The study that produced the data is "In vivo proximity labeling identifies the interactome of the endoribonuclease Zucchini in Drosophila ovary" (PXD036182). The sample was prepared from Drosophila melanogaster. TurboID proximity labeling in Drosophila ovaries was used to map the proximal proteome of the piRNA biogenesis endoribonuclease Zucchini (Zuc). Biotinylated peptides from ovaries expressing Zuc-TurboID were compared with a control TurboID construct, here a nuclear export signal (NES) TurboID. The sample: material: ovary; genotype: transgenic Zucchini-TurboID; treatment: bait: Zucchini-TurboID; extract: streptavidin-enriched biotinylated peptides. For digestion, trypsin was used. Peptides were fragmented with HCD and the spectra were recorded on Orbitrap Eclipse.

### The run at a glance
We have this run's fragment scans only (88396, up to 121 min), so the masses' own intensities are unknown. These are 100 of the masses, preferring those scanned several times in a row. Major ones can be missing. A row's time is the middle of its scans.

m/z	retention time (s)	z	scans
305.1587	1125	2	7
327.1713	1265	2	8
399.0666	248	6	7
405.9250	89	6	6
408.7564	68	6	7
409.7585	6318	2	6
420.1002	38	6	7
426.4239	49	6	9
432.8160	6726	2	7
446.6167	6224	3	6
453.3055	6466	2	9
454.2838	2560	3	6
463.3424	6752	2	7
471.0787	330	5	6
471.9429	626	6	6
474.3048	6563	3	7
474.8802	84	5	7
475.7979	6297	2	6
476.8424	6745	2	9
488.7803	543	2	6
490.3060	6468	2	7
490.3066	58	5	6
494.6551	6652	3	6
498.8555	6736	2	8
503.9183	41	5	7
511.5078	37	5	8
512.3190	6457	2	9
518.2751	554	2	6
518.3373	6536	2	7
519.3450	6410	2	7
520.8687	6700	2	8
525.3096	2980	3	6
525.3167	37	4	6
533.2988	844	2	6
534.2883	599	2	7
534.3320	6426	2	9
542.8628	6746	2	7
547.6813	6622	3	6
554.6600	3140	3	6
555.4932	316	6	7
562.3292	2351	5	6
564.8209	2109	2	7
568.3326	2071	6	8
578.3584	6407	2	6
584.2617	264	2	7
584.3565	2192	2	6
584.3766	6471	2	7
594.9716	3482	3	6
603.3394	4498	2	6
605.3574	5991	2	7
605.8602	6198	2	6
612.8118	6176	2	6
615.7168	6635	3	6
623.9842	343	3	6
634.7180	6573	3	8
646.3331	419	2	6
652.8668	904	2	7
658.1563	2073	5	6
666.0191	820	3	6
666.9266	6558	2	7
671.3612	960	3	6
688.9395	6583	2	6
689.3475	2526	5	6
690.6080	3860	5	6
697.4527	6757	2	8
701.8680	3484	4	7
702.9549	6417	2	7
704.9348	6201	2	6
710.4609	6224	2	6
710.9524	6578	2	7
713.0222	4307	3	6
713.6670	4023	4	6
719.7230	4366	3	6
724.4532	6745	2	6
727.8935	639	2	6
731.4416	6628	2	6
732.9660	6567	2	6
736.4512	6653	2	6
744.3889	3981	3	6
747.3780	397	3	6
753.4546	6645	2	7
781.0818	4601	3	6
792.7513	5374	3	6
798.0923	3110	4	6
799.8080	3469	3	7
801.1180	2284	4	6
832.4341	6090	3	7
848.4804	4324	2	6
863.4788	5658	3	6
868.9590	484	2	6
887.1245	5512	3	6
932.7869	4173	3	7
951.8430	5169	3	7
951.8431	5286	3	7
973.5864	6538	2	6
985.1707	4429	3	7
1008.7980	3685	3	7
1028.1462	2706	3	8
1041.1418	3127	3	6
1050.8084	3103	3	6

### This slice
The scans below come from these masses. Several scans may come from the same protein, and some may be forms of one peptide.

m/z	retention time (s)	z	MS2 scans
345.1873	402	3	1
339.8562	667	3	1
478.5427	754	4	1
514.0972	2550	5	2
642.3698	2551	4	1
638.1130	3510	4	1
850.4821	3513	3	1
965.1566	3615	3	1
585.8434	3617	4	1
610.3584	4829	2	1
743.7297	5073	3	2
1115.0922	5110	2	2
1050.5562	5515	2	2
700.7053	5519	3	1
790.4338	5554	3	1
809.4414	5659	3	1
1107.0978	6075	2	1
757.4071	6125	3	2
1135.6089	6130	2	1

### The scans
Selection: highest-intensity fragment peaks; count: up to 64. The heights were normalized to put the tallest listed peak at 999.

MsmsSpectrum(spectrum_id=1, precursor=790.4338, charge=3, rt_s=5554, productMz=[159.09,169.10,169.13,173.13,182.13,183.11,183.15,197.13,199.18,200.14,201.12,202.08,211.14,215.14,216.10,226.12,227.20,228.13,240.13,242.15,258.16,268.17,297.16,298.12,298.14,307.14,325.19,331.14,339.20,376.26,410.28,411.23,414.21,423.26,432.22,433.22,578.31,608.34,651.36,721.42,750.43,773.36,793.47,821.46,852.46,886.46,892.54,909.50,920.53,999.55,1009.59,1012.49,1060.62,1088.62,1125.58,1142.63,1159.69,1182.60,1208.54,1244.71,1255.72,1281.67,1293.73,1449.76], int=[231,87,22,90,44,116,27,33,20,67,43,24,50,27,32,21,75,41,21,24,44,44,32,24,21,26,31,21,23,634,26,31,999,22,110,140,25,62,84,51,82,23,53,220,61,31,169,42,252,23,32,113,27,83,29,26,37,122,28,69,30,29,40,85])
Assignments: y3 423.26 | y5 608.34 | y6 721.42 | y7 852.46 | y8 1012.49 | y9 1125.58 | y10 1182.60 | y11 1281.67 | y13 1449.76 | b5 651.36 | b6 750.43 | b7 821.46 | b7^2 411.23 | b8 920.53 | b10 1088.62 | b12 1244.71 | a7 793.47 | a8 892.54 | a10 1060.62 | AVG internal 228.13 | AVP internal 268.17 | PAVG internal 325.19 | GLC(+57.02) internal 331.14 | AVPA internal 339.20
Ranked matches:
1. RLSFFVAVPAVGLC(+57.02)MLNAYLK 99%

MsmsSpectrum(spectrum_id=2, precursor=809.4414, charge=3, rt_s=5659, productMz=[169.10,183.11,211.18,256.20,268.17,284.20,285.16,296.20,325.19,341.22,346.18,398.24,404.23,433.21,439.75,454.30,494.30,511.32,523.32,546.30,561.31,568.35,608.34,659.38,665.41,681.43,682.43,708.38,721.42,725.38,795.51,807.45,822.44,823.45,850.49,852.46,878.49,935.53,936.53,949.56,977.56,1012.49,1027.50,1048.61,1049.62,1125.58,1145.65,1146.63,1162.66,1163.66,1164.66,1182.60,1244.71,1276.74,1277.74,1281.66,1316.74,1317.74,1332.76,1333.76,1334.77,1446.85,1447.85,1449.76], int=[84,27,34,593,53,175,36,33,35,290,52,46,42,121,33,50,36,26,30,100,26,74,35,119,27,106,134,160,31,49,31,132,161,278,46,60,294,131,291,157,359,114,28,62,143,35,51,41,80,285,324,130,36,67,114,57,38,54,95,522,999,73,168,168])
Against scan 1, this peptide measures about 57.02 Da heavier. Recurring here: scan 1's y5, y6, y7, y8, y9, y10, y11 and y13. Moved by the same mass, divided by the ion's charge: scan 1's b5 to 708.38, b6 to 807.45, b7 to 878.49, b7^2 to 439.75, b8 to 977.56.
Assignments: y4 494.30 | y5 608.34 | y6 721.42 | y7 852.46 | y8 1012.49 | y9 1125.58 | y10 1182.60 | y11 1281.66 | y13 1449.76 | y13^2 725.38 | b4 561.31 | b5 708.38 | b6 807.45 | b6^2 404.23 | b7 878.49 | b7^2 439.75 | b8 977.56 | b10 1145.65 | b11 1244.71 | b5-17^2 346.18 | a7 850.49 | a8 949.56 | AVP internal 268.17 | PAVG internal 325.19 | AVGL internal 341.22
Ranked matches:
1. (+57.02)-RLSFFVAVPAVGLC(+57.02)MLNAYLK 65%

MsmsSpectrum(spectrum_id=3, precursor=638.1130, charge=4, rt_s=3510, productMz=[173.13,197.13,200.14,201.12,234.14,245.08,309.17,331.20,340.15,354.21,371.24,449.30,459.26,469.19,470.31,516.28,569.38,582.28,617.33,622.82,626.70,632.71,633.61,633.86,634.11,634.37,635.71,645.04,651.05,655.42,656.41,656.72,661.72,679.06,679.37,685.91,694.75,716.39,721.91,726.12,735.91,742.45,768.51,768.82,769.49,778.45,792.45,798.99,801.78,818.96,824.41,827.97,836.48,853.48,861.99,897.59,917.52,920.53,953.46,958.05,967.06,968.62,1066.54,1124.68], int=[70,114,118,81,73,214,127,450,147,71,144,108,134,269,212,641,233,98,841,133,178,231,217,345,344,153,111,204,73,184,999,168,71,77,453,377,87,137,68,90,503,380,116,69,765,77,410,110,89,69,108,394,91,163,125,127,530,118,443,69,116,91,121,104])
Assignments: y2 234.14 | y3 331.20 | y5 459.26 | y6 516.28 | y7 617.33 | y7^2 309.17 | y8 716.39 | y14^2 685.91 | y15^2 742.45 | y16^2 798.99 | y18^2 920.53 | y19^3 656.72 | b3 340.15 | b4 469.19 | b5 582.28 | b7 824.41 | b8 953.46 | b9 1066.54 | b15^2 853.48 | b16^2 917.52 | b17^2 967.06 | b17^3 645.04 | b23^3 801.78 | b17-18^2 958.05 | a2 197.13 | p-18^4 633.61 | p-17^4 633.86 | LS-28 internal 173.13 | AK internal 200.14 | LS internal 201.12 | DE internal 245.08 | LSLR internal 470.31 | p-17^4 M+1 634.11 | p-17^4 M+2 634.37
Ranked matches:
1. (-17.03)-QLDELKNELLSLRVAKVTGGAPSK 99%

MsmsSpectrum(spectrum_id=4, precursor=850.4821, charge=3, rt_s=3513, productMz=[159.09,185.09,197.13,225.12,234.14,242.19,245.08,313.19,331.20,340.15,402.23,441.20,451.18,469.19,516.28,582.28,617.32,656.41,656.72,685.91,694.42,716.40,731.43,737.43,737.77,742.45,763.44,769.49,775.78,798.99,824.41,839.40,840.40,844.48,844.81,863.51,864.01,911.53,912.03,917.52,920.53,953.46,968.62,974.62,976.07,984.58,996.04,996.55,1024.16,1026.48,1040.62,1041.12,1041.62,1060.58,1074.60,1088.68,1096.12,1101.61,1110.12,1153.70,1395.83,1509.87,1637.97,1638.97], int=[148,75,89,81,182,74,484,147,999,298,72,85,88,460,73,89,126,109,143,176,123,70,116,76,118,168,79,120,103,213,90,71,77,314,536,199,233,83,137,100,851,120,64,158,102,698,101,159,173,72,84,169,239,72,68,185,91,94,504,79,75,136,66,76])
The same neutral mass as scan 3, in a different charge state and at about the same time. Recurring here: scan 3's y3, y6, y7, y8, y14^2, y15^2, y16^2 and y18^2.
Assignments: y2 234.14 | y3 331.20 | y4 402.23 | y6 516.28 | y7 617.32 | y8 716.40 | y14^2 685.91 | y15^2 742.45 | y16^2 798.99 | y17^2 863.51 | y18^2 920.53 | y19^2 984.58 | y20^2 1041.12 | y21^3 737.43 | y22^3 775.78 | b2 225.12 | b3 340.15 | b4 469.19 | b5 582.28 | b7 824.41 | b8 953.46 | b16^2 917.52 | b20^2 1074.60 | b21^2 1110.12 | y3-18 313.19 | y18-18^2 911.53 | y18-17^2 912.03 | y19-17^2 976.07 | b4-18 451.18 | b21-17^2 1101.61 | a2 197.13 | a4 441.20 | p-17^3 844.81 | PS internal 185.09 | LK internal 242.19 | DE internal 245.08 | y21^3 M+1 737.77 | y17^2 M+1 864.01 | y20^2 M+1 1041.62
Ranked matches:
1. (-17.03)-QLDELKNELLSLRVAKVTGGAPSK 99%

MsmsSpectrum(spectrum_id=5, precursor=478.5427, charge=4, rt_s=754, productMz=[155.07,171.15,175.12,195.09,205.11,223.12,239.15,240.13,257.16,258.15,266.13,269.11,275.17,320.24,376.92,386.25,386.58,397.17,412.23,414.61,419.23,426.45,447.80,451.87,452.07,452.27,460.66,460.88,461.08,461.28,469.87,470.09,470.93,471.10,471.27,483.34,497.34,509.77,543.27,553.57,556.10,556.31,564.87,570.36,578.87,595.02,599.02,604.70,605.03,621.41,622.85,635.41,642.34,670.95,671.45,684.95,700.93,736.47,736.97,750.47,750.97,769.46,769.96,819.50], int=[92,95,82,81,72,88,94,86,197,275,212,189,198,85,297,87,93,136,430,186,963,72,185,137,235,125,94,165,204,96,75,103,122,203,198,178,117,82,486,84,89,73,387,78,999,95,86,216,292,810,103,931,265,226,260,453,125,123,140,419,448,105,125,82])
Assignments: y2 275.17 | y3 412.23 | y4 543.27 | y5 642.34 | y10^2 622.85 | y15^3 604.70 | b4 483.34 | b8^2 447.80 | b9^2 497.34 | b10^2 578.87 | b10^3 386.25 | b11^2 635.41 | b12^2 684.95 | b13^2 750.47 | y2-18 257.16 | y2-17 258.15 | b10-17^2 570.36 | a2 171.15 | MHQ internal 397.17 | b10^3 M+1 386.58 | y15^3 M+1 605.03 | b13^2 M+1 750.97
Ranked matches:
1. VVRKAIARVYIVMHQK 99%

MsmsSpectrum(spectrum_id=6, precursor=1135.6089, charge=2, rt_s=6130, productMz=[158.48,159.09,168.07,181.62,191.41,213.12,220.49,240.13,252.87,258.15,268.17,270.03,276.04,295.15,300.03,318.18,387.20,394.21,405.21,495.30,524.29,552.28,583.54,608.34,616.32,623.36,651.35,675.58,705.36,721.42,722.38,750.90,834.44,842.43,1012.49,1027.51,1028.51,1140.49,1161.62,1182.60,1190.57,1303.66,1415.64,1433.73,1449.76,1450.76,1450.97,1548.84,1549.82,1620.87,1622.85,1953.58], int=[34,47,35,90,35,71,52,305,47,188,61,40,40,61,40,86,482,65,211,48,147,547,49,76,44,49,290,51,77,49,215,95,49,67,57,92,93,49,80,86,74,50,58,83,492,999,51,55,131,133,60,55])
Relative to scan 1, this peptide measures about 99.08 Da lighter. Recurring here: scan 1's y5, y6, y8, y10 and y13. Shifted by that mass: scan 1's b5 to 552.28 (b4 here), b6 to 651.35 (b5 here), b7 to 722.38 (b6 here).
Assignments: y5 608.34 | y6 721.42 | y8 1012.49 | y10 1182.60 | y13 1449.76 | y14 1548.84 | b2 258.15 | b3 405.21 | b4 552.28 | b5 651.35 | b6 722.38 | b2-18 240.13 | b3-18 387.20 | a4 524.29 | a5 623.36 | AVP internal 268.17 | FF internal 295.15 | FVA internal 318.18 | FFV internal 394.21
Ranked matches:
1. (+57.02)-LSFFVAVPAVGLC(+57.02)MLNAYLK 75%

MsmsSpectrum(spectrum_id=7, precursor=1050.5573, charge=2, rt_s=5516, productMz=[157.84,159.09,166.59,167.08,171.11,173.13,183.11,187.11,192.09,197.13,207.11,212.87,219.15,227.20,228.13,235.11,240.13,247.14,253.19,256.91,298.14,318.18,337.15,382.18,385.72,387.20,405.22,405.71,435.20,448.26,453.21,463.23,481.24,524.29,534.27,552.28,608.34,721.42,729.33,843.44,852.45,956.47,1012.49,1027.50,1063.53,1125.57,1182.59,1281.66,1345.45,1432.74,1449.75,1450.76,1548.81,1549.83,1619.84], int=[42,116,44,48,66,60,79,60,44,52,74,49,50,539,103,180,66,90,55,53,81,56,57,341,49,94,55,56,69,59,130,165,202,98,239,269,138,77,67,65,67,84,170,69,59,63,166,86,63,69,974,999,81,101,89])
Compared with scan 1, the neutral mass is about 269.18 Da lighter. The peaks in common include scan 1's y5, y6, y7, y8, y9, y10, y11 and y13. Shifted by that mass: that scan's b5 to 382.18 (b3 here), b6 to 481.24 (b4 here), b7 to 552.28 (b5 here).
Assignments: y5 608.34 | y6 721.42 | y7 852.45 | y8 1012.49 | y9 1125.57 | y10 1182.59 | y11 1281.66 | y13 1449.75 | y14 1548.81 | y15 1619.84 | b2 235.11 | b3 382.18 | b4 481.24 | b5 552.28 | y13-17 1432.74 | b4-18 463.23 | b5-18 534.27 | a2 207.11 | a5 524.29 | VA internal 171.11 | VP internal 197.13 | FV-28 internal 219.15 | LN internal 228.13 | FV internal 247.14 | FVA internal 318.18 | y13 M+1 1450.76
Ranked matches:
1. SFFVAVPAVGLC(+57.02)MLNAYLK 99%

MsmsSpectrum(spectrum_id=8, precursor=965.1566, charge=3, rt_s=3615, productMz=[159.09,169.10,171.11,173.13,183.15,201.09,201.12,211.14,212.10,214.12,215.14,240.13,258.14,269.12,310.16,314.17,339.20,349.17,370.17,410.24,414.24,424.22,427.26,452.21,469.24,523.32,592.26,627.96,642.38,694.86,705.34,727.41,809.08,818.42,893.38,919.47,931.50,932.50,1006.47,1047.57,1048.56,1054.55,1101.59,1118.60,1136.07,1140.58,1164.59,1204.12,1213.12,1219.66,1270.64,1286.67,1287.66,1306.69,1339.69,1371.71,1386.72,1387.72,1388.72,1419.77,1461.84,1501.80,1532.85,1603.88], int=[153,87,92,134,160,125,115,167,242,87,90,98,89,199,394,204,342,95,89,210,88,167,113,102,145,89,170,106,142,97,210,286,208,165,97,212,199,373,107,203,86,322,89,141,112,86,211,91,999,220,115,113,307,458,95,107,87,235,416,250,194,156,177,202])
Assignments: y3 349.17 | y5 592.26 | y6 705.34 | y7 818.42 | y8 919.47 | y9 1047.57 | y10 1118.60 | y11 1219.66 | y12 1306.69 | y13 1419.77 | y14 1532.85 | y15 1603.88 | y20^2 1054.55 | y21^2 1136.07 | y22^2 1164.59 | y23^2 1213.12 | b2 201.12 | b3 258.14 | b5 469.24 | y23-18^2 1204.12 | b3-18 240.13 | b5-17 452.21 | a2 173.13 | VA internal 171.11 | PN internal 212.10 | TI internal 215.14 | GPN internal 269.12 | TGPN internal 370.17
Ranked matches:
1. VTGPNPGYGSTC(+57.02)VALLSTAKTILNESDK 99%

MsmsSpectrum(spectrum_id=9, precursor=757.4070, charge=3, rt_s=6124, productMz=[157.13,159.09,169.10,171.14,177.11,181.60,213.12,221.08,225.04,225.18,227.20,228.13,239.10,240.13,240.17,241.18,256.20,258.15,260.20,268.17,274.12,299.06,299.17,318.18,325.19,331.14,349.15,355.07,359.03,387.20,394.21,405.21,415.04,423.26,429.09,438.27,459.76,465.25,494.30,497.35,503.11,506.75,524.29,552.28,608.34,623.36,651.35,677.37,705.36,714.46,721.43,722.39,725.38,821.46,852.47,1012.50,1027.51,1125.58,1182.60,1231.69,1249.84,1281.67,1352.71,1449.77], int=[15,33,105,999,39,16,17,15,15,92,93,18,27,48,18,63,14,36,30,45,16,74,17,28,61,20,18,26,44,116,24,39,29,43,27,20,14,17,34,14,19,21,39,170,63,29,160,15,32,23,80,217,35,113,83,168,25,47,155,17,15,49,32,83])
Relative to scan 1, the neutral mass is about 99.08 Da lighter. The peaks in common include that scan's y5, y6, y7, y8, y9, y10, y11 and y13. Moved by the same mass: scan 1's b5 to 552.28 (b4 here), b6 to 651.35 (b5 here), b7 to 722.39 (b6 here), b8 to 821.46 (b7 here).
Assignments: y2 260.20 | y3 423.26 | y4 494.30 | y5 608.34 | y6 721.43 | y7 852.47 | y8 1012.50 | y8^2 506.75 | y9 1125.58 | y10 1182.60 | y11 1281.67 | y12 1352.71 | y13 1449.77 | y13^2 725.38 | b2 258.15 | b3 405.21 | b4 552.28 | b5 651.35 | b6 722.39 | b7 821.46 | b2-18 240.13 | b3-18 387.20 | a4 524.29 | a5 623.36 | PA internal 169.10 | LN internal 228.13 | AVP internal 268.17 | LC(+57.02) internal 274.12 | LNA internal 299.17 | FVA internal 318.18 | PAVG internal 325.19 | GLC(+57.02) internal 331.14 | NAY internal 349.15 | FFV internal 394.21 | PAVGL internal 438.27 | FFVA internal 465.25
Ranked matches:
1. (+57.02)-LSFFVAVPAVGLC(+57.02)MLNAYLK 75%

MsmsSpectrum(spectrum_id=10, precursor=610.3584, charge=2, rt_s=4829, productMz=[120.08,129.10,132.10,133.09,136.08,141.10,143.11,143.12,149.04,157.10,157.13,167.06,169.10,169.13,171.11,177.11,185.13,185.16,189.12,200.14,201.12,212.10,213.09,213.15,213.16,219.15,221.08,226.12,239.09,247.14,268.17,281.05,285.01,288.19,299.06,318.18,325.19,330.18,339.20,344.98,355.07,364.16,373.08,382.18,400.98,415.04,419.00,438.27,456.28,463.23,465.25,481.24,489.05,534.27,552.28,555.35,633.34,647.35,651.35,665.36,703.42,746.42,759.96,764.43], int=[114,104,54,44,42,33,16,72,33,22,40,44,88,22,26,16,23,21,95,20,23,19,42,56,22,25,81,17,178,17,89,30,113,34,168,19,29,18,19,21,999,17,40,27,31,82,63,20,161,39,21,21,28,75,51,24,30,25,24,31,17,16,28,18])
Assignments: y1 132.10 | y2 189.12 | y3 288.19 | y5 456.28 | y6 555.35 | b2 201.12 | b6 665.36 | b7 764.43 | y2-18 171.11 | b3-18 330.18 | b6-18 647.35 | b7-18 746.42 | imm(F) 120.08
Ranked matches:
1. LSFFVAVPAVGL 99%

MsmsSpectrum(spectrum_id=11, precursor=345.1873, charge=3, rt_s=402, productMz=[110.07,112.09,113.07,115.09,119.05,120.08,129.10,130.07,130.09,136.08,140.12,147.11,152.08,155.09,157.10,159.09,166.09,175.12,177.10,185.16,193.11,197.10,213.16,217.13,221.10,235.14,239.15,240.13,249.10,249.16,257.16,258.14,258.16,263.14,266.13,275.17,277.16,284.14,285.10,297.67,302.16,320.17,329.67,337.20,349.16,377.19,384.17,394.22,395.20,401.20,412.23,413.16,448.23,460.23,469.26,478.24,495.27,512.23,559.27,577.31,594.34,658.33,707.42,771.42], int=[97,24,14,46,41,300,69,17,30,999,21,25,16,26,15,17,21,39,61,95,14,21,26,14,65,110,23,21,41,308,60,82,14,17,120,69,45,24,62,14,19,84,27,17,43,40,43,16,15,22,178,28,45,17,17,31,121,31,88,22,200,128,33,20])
Assignments: y1 147.11 | y2 275.17 | y3 412.23 | y4 559.27 | y5 658.33 | y5^2 329.67 | y6 771.42 | b2 263.14 | y1-18 129.10 | y1-17 130.09 | y2-18 257.16 | y2-17 258.14 | y3-18 394.22 | y3-17 395.20 | y4-64 495.27 | y5-64 594.34 | y5-64^2 297.67 | y6-64 707.42 | a2 235.14 | IV-28 internal 185.16 | IV internal 213.16 | YI-28 internal 249.16 | HQ internal 266.13 | YI internal 277.16 | M(+15.99)H internal 285.10 | VM(+15.99)H internal 384.17 | M(+15.99)HQ internal 413.16 | VM(+15.99)HQ internal 512.23 | imm(H) 110.07 | imm(Y) 136.08
Ranked matches:
1. VYIVM(+15.99)HQK 99%

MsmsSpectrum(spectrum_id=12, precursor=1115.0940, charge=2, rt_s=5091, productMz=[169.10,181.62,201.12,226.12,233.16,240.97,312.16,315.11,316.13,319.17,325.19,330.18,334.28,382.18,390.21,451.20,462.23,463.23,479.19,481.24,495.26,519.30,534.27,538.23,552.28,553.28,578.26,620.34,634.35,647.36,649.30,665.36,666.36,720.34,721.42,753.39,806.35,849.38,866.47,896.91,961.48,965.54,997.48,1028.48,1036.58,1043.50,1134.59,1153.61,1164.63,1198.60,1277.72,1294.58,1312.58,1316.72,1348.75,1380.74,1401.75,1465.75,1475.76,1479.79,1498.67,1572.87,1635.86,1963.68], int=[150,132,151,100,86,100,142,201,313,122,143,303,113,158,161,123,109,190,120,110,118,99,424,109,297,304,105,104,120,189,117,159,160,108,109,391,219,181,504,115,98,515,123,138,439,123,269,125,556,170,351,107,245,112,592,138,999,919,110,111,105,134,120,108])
Against scan 10, the neutral mass is about 1009.47 Da heavier. Shared peaks include scan 10's b2 and b6. Moved by the same mass: scan 10's y2 to 1198.60 (y10 here), y5 to 1465.75 (y13 here).
Assignments: y6 721.42 | y8 1028.48 | y10 1198.60 | y13 1465.75 | y15 1635.86 | b2 201.12 | b4 495.26 | b6 665.36 | y10-64 1134.59 | y13-64 1401.75 | b3-18 330.18 | b6-18 647.36
Ranked matches:
1. LSFFVAVPAVGLC(+57.02)M(+15.99)LNAYLK 90%

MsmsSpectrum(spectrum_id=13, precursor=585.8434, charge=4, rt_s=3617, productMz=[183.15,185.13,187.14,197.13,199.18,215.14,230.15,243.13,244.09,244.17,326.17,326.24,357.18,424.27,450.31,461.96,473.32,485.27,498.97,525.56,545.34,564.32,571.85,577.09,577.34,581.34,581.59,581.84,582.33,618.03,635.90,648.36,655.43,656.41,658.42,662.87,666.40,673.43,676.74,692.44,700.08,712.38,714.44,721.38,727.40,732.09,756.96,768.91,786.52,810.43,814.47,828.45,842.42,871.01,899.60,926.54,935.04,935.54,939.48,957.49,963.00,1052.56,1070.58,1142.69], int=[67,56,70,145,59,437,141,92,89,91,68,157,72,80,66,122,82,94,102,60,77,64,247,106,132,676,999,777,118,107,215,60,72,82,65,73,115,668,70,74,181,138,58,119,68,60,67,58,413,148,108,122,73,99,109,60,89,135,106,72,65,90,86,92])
Assignments: y4 473.32 | y6 673.43 | y7 786.52 | y8 899.60 | y8^2 450.31 | y10 1142.69 | y10^2 571.85 | y11^2 635.90 | y11^3 424.27 | y12^2 692.44 | y12^3 461.96 | y13^2 756.96 | y14^2 814.47 | y15^2 871.01 | y16^2 935.04 | y17^3 666.40 | y18^3 700.08 | b2 243.13 | b7 828.45 | b8 957.49 | b9 1070.58 | b12^2 721.38 | b19^3 732.09 | y6-18 655.43 | y6-17 656.41 | y16-17^2 926.54 | b3-18 326.17 | b5-18 582.33 | b7-18 810.43 | b8-18 939.48 | b9-18 1052.56 | b12-18^2 712.38 | b13-18^2 768.91 | a2 215.14 | p-18^4 581.34 | p-17^4 581.59 | TK internal 230.15 | NE internal 244.09 | QLD internal 357.18 | KQLD internal 485.27 | p-17^4 M+1 581.84 | y16^2 M+1 935.54
Ranked matches:
1. ELTKQLDELKNELLSLRVAK 99%

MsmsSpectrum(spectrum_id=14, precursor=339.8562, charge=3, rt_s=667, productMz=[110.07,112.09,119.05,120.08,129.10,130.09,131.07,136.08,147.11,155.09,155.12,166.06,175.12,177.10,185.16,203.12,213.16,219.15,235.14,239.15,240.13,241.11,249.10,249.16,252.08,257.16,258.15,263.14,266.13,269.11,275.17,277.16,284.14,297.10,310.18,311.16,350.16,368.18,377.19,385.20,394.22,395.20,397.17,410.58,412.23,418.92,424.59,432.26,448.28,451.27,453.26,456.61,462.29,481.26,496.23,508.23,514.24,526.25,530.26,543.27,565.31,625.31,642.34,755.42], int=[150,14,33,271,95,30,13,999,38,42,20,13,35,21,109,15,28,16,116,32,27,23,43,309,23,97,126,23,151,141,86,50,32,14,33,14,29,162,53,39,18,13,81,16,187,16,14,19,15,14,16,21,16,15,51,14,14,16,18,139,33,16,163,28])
Compared with scan 11, the neutral mass is about 15.99 Da lighter. Recurring here: scan 11's b2, y1, y2 and y3. Shifted by that mass: scan 11's y4 to 543.27, y5 to 642.34, y6 to 755.42.
Assignments: y1 147.11 | y2 275.17 | y3 412.23 | y4 543.27 | y5 642.34 | y6 755.42 | b2 263.14 | y1-18 129.10 | y1-17 130.09 | y2-18 257.16 | y2-17 258.15 | y3-18 394.22 | y3-17 395.20 | y4-17 526.25 | y5-17 625.31 | a2 235.14 | IV-28 internal 185.16 | IV internal 213.16 | MH-28 internal 241.11 | YI-28 internal 249.16 | HQ internal 266.13 | MH internal 269.11 | YI internal 277.16 | VMH internal 368.18 | MHQ internal 397.17 | IVMH internal 481.26 | VMHQ internal 496.23 | imm(H) 110.07 | imm(Y) 136.08
Ranked matches:
1. VYIVMHQK 99%

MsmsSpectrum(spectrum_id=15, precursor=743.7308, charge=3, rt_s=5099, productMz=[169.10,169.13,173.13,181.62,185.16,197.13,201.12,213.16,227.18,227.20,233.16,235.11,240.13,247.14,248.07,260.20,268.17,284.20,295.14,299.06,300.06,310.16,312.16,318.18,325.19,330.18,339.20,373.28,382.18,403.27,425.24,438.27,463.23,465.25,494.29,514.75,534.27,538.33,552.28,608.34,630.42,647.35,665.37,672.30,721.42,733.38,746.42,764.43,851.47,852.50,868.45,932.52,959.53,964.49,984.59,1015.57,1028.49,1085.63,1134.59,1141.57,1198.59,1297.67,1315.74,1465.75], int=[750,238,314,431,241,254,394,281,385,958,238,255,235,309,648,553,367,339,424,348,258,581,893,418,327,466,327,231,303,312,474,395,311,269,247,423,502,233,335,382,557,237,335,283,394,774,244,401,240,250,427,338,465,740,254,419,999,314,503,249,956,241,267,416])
The same neutral mass as scan 12, at another charge and at about the same time. Shared peaks include scan 12's b2, b6, y6, y8, y10 and y13.
Assignments: y2 260.20 | y4 494.29 | y5 608.34 | y6 721.42 | y7 868.45 | y8 1028.49 | y8^2 514.75 | y9 1141.57 | y10 1198.59 | y11 1297.67 | y13 1465.75 | y13^2 733.38 | b2 201.12 | b6 665.37 | b7 764.43 | b9 932.52 | y8-64 964.49 | y10-64 1134.59 | b3-18 330.18 | b6-18 647.35 | b7-18 746.42 | a2 173.13 | AVP internal 268.17 | FVA internal 318.18 | PAVG internal 325.19 | AVPA internal 339.20 | SFF internal 382.18 | PAVGL internal 438.27 | FFVA internal 465.25
Ranked matches:
1. LSFFVAVPAVGLC(+57.02)M(+15.99)LNAYLK 99%

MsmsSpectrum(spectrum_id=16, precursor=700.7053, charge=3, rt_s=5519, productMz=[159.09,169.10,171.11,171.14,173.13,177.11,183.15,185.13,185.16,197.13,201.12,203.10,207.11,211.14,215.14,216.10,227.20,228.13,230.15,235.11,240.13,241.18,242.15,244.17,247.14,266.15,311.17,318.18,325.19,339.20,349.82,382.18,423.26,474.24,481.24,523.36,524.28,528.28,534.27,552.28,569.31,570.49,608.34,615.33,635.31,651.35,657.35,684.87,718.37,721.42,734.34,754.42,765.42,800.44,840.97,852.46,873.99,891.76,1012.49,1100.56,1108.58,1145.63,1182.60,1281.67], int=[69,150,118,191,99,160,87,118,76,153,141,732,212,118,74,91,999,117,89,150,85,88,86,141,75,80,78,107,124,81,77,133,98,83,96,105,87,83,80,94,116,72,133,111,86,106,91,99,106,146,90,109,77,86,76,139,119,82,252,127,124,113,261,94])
Same neutral mass as scan 7, in a different charge state and at about the same time. The peaks in common include that scan's b4, b5, y5, y6, y7, y8, y10 and y11.
Assignments: y3 423.26 | y5 608.34 | y6 721.42 | y7 852.46 | y8 1012.49 | y10 1182.60 | y11 1281.67 | b2 235.11 | b3 382.18 | b4 481.24 | b5 552.28 | b6 651.35 | b5-18 534.27 | a2 207.11 | a5 524.28 | AVG internal 228.13 | FVA internal 318.18 | PAVG internal 325.19 | AVPA internal 339.20
Ranked matches:
1. SFFVAVPAVGLC(+57.02)MLNAYLK 99%

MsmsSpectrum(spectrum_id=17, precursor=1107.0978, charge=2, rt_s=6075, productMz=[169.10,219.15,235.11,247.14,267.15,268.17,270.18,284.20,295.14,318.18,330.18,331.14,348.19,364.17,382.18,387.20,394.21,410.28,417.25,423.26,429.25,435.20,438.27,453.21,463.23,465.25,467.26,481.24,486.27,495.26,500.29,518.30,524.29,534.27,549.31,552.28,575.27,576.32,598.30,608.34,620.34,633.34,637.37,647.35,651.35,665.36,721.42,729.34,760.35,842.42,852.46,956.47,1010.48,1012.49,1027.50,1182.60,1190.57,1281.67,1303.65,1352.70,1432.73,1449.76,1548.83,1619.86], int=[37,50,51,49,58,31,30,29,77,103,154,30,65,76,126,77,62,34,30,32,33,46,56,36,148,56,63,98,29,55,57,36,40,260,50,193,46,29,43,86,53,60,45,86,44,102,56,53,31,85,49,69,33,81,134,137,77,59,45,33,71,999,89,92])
Compared with scan 15, the neutral mass is about 15.99 Da lighter. Shared peaks include that scan's b6, y5 and y6. Moved by the same mass: that scan's y7 to 852.46, y8 to 1012.49, y10 to 1182.60, y11 to 1281.67, y13 to 1449.76.
Assignments: y3 423.26 | y5 608.34 | y6 721.42 | y7 852.46 | y8 1012.49 | y10 1182.60 | y11 1281.67 | y12 1352.70 | y13 1449.76 | y14 1548.83 | y15 1619.86 | b3 348.19 | b4 495.26 | b6 665.36 | y13-17 1432.73 | b3-18 330.18 | b5-18 576.32 | b6-18 647.35 | a4 467.26 | a6 637.37 | PA internal 169.10 | FV-28 internal 219.15 | SF internal 235.11 | FV internal 247.14 | FF-28 internal 267.15 | AVP internal 268.17 | VAV internal 270.18 | FF internal 295.14 | FVA internal 318.18 | GLC(+57.02) internal 331.14 | SFF-18 internal 364.17 | SFF internal 382.18 | FFV internal 394.21 | FVAV internal 417.25 | PAVGL internal 438.27 | FFVA internal 465.25 | SFFV internal 481.24 | PAVGLC(+57.02) internal 598.30
Ranked matches:
1. LSFFVAVPAVGLC(+57.02)MLNAYLK 99%

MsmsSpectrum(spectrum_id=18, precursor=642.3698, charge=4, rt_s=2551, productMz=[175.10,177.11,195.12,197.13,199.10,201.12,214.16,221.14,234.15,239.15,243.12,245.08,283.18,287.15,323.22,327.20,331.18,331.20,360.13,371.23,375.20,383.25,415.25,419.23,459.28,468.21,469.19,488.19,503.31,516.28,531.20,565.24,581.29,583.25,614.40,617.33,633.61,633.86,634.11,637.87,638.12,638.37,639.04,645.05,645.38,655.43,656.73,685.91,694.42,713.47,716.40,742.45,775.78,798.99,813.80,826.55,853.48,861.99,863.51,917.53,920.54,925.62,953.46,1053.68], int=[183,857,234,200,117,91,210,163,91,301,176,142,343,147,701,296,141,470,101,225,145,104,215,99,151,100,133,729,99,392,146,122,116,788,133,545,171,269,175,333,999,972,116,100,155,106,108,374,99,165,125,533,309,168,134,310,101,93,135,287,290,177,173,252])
Relative to scan 4, this peptide measures about 17.03 Da heavier. Shared peaks include scan 4's y7, y8, y14^2, y15^2, y16^2, y17^2, y18^2 and y22^3.
Assignments: y2 234.15 | y3 331.20 | y6 516.28 | y7 617.33 | y8 716.40 | y14^2 685.91 | y15^2 742.45 | y16^2 798.99 | y17^2 863.51 | y18^2 920.54 | y19^3 656.73 | y20^3 694.42 | y22^3 775.78 | b15^2 861.99 | b4-18 468.21 | b4-17 469.19 | b5-18 581.29 | b8-17 953.46 | b15-17^2 853.48 | b16-17^2 917.53 | a2 214.16 | p-18^4 637.87 | p-17^4 638.12 | ELK internal 371.23 | p-17^4 M+1 638.37
Ranked matches:
1. QLDELKNELLSLRVAKVTGGAPSK 99%

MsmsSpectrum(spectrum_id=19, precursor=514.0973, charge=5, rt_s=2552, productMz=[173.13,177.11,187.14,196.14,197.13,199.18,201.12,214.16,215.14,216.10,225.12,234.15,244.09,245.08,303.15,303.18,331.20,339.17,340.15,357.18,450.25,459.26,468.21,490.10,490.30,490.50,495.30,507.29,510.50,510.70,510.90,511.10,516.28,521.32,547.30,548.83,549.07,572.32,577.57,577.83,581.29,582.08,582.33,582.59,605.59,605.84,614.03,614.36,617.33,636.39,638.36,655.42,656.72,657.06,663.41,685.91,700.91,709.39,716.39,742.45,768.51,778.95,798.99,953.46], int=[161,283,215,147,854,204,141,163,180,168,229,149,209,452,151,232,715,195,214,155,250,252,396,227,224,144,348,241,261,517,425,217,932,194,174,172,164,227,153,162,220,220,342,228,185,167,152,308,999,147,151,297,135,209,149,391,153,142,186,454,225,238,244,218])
Same neutral mass as scan 18, in a different charge state and at about the same time. The peaks in common include scan 18's y3, y6, y7, y8, y14^2, y15^2, y16^2 and y19^3.
Assignments: y2 234.15 | y3 331.20 | y5 459.26 | y6 516.28 | y7 617.33 | y8 716.39 | y14^2 685.91 | y15^2 742.45 | y15^3 495.30 | y16^2 798.99 | y18^3 614.03 | y19^3 656.72 | b3 357.18 | b2-17 225.12 | b3-18 339.17 | b3-17 340.15 | b4-18 468.21 | b5-18 581.29 | b6-18 709.39 | b8-17 953.46 | a2 214.16 | p-18^5 510.50 | p-17^5 510.70 | LS-28 internal 173.13 | LS internal 201.12 | TGG internal 216.10 | NE internal 244.09 | DE internal 245.08 | p-17^5 M+1 510.90 | p-17^5 M+2 511.10 | y18^3 M+1 614.36 | y19^3 M+1 657.06
Ranked matches:
1. QLDELKNELLSLRVAKVTGGAPSK 99%

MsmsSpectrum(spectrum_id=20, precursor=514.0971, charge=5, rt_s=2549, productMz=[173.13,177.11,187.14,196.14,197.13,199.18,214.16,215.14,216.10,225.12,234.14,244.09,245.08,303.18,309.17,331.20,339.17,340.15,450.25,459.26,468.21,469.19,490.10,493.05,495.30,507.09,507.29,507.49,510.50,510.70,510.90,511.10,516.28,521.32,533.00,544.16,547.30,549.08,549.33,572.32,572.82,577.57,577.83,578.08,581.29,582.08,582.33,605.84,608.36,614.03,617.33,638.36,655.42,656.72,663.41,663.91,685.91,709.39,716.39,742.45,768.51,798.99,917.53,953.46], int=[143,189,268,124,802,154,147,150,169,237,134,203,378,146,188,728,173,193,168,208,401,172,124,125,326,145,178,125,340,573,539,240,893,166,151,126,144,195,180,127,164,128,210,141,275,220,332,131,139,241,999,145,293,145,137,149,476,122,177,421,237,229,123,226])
The same neutral mass as scan 18, at another charge and at about the same time. The peaks in common include that scan's y3, y6, y7, y8, y14^2, y15^2, y16^2 and y19^3.
Assignments: y2 234.14 | y3 331.20 | y5 459.26 | y6 516.28 | y7 617.33 | y7^2 309.17 | y8 716.39 | y14^2 685.91 | y15^2 742.45 | y15^3 495.30 | y16^2 798.99 | y16^3 533.00 | y18^3 614.03 | y19^3 656.72 | b2-17 225.12 | b3-18 339.17 | b3-17 340.15 | b4-18 468.21 | b4-17 469.19 | b5-18 581.29 | b6-18 709.39 | b8-17 953.46 | b16-17^2 917.53 | a2 214.16 | p-18^5 510.50 | p-17^5 510.70 | TGG internal 216.10 | NE internal 244.09 | DE internal 245.08 | p-17^5 M+1 510.90 | p-17^5 M+2 511.10
Ranked matches:
1. QLDELKNELLSLRVAKVTGGAPSK 90%

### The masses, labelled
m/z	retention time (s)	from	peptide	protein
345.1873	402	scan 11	VYIVM(+15.99)HQK	RpL35-RA
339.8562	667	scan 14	VYIVMHQK	RpL35-RA
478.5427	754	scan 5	VVRKAIARVYIVMHQK	RpL35-RA
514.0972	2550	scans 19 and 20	QLDELKNELLSLRVAKVTGGAPSK	RpL35-RA
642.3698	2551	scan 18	QLDELKNELLSLRVAKVTGGAPSK	RpL35-RA
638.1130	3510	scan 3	(-17.03)-QLDELKNELLSLRVAKVTGGAPSK	RpL35-RA
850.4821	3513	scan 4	(-17.03)-QLDELKNELLSLRVAKVTGGAPSK	RpL35-RA
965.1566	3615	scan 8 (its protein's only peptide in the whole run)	VTGPNPGYGSTC(+57.02)VALLSTAKTILNESDK	Sccpdh2 (rests on one peptide)
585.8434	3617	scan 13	ELTKQLDELKNELLSLRVAK	RpL35-RA
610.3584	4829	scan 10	LSFFVAVPAVGL	levy
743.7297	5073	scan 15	LSFFVAVPAVGLC(+57.02)M(+15.99)LNAYLK	levy
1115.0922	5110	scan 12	LSFFVAVPAVGLC(+57.02)M(+15.99)LNAYLK	levy
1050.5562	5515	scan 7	SFFVAVPAVGLC(+57.02)MLNAYLK	levy
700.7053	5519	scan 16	SFFVAVPAVGLC(+57.02)MLNAYLK	levy
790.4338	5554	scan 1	RLSFFVAVPAVGLC(+57.02)MLNAYLK	levy
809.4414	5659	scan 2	(+57.02)-RLSFFVAVPAVGLC(+57.02)MLNAYLK (uncertain)	levy, if the peptide is right
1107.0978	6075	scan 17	LSFFVAVPAVGLC(+57.02)MLNAYLK	levy
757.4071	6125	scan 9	(+57.02)-LSFFVAVPAVGLC(+57.02)MLNAYLK (uncertain)	levy, if the peptide is right
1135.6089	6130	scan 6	(+57.02)-LSFFVAVPAVGLC(+57.02)MLNAYLK (uncertain)	levy, if the peptide is right

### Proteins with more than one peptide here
- Scans 1, 7, 10, 12, 15, 16 and 17: 4 peptides of Levy, isoform A (levy, Q9W1N3). These scans cover residues 40-60 of its 109 residues. Scans 2, 6 and 9 may belong here too.
- Scans 3, 4, 5, 11, 13, 14, 18, 19 and 20: 4 peptides of Large ribosomal subunit protein uL29 (RpL35-RA, C6SV02). These scans cover residues 23-50 and 56-71 of its 130 residues.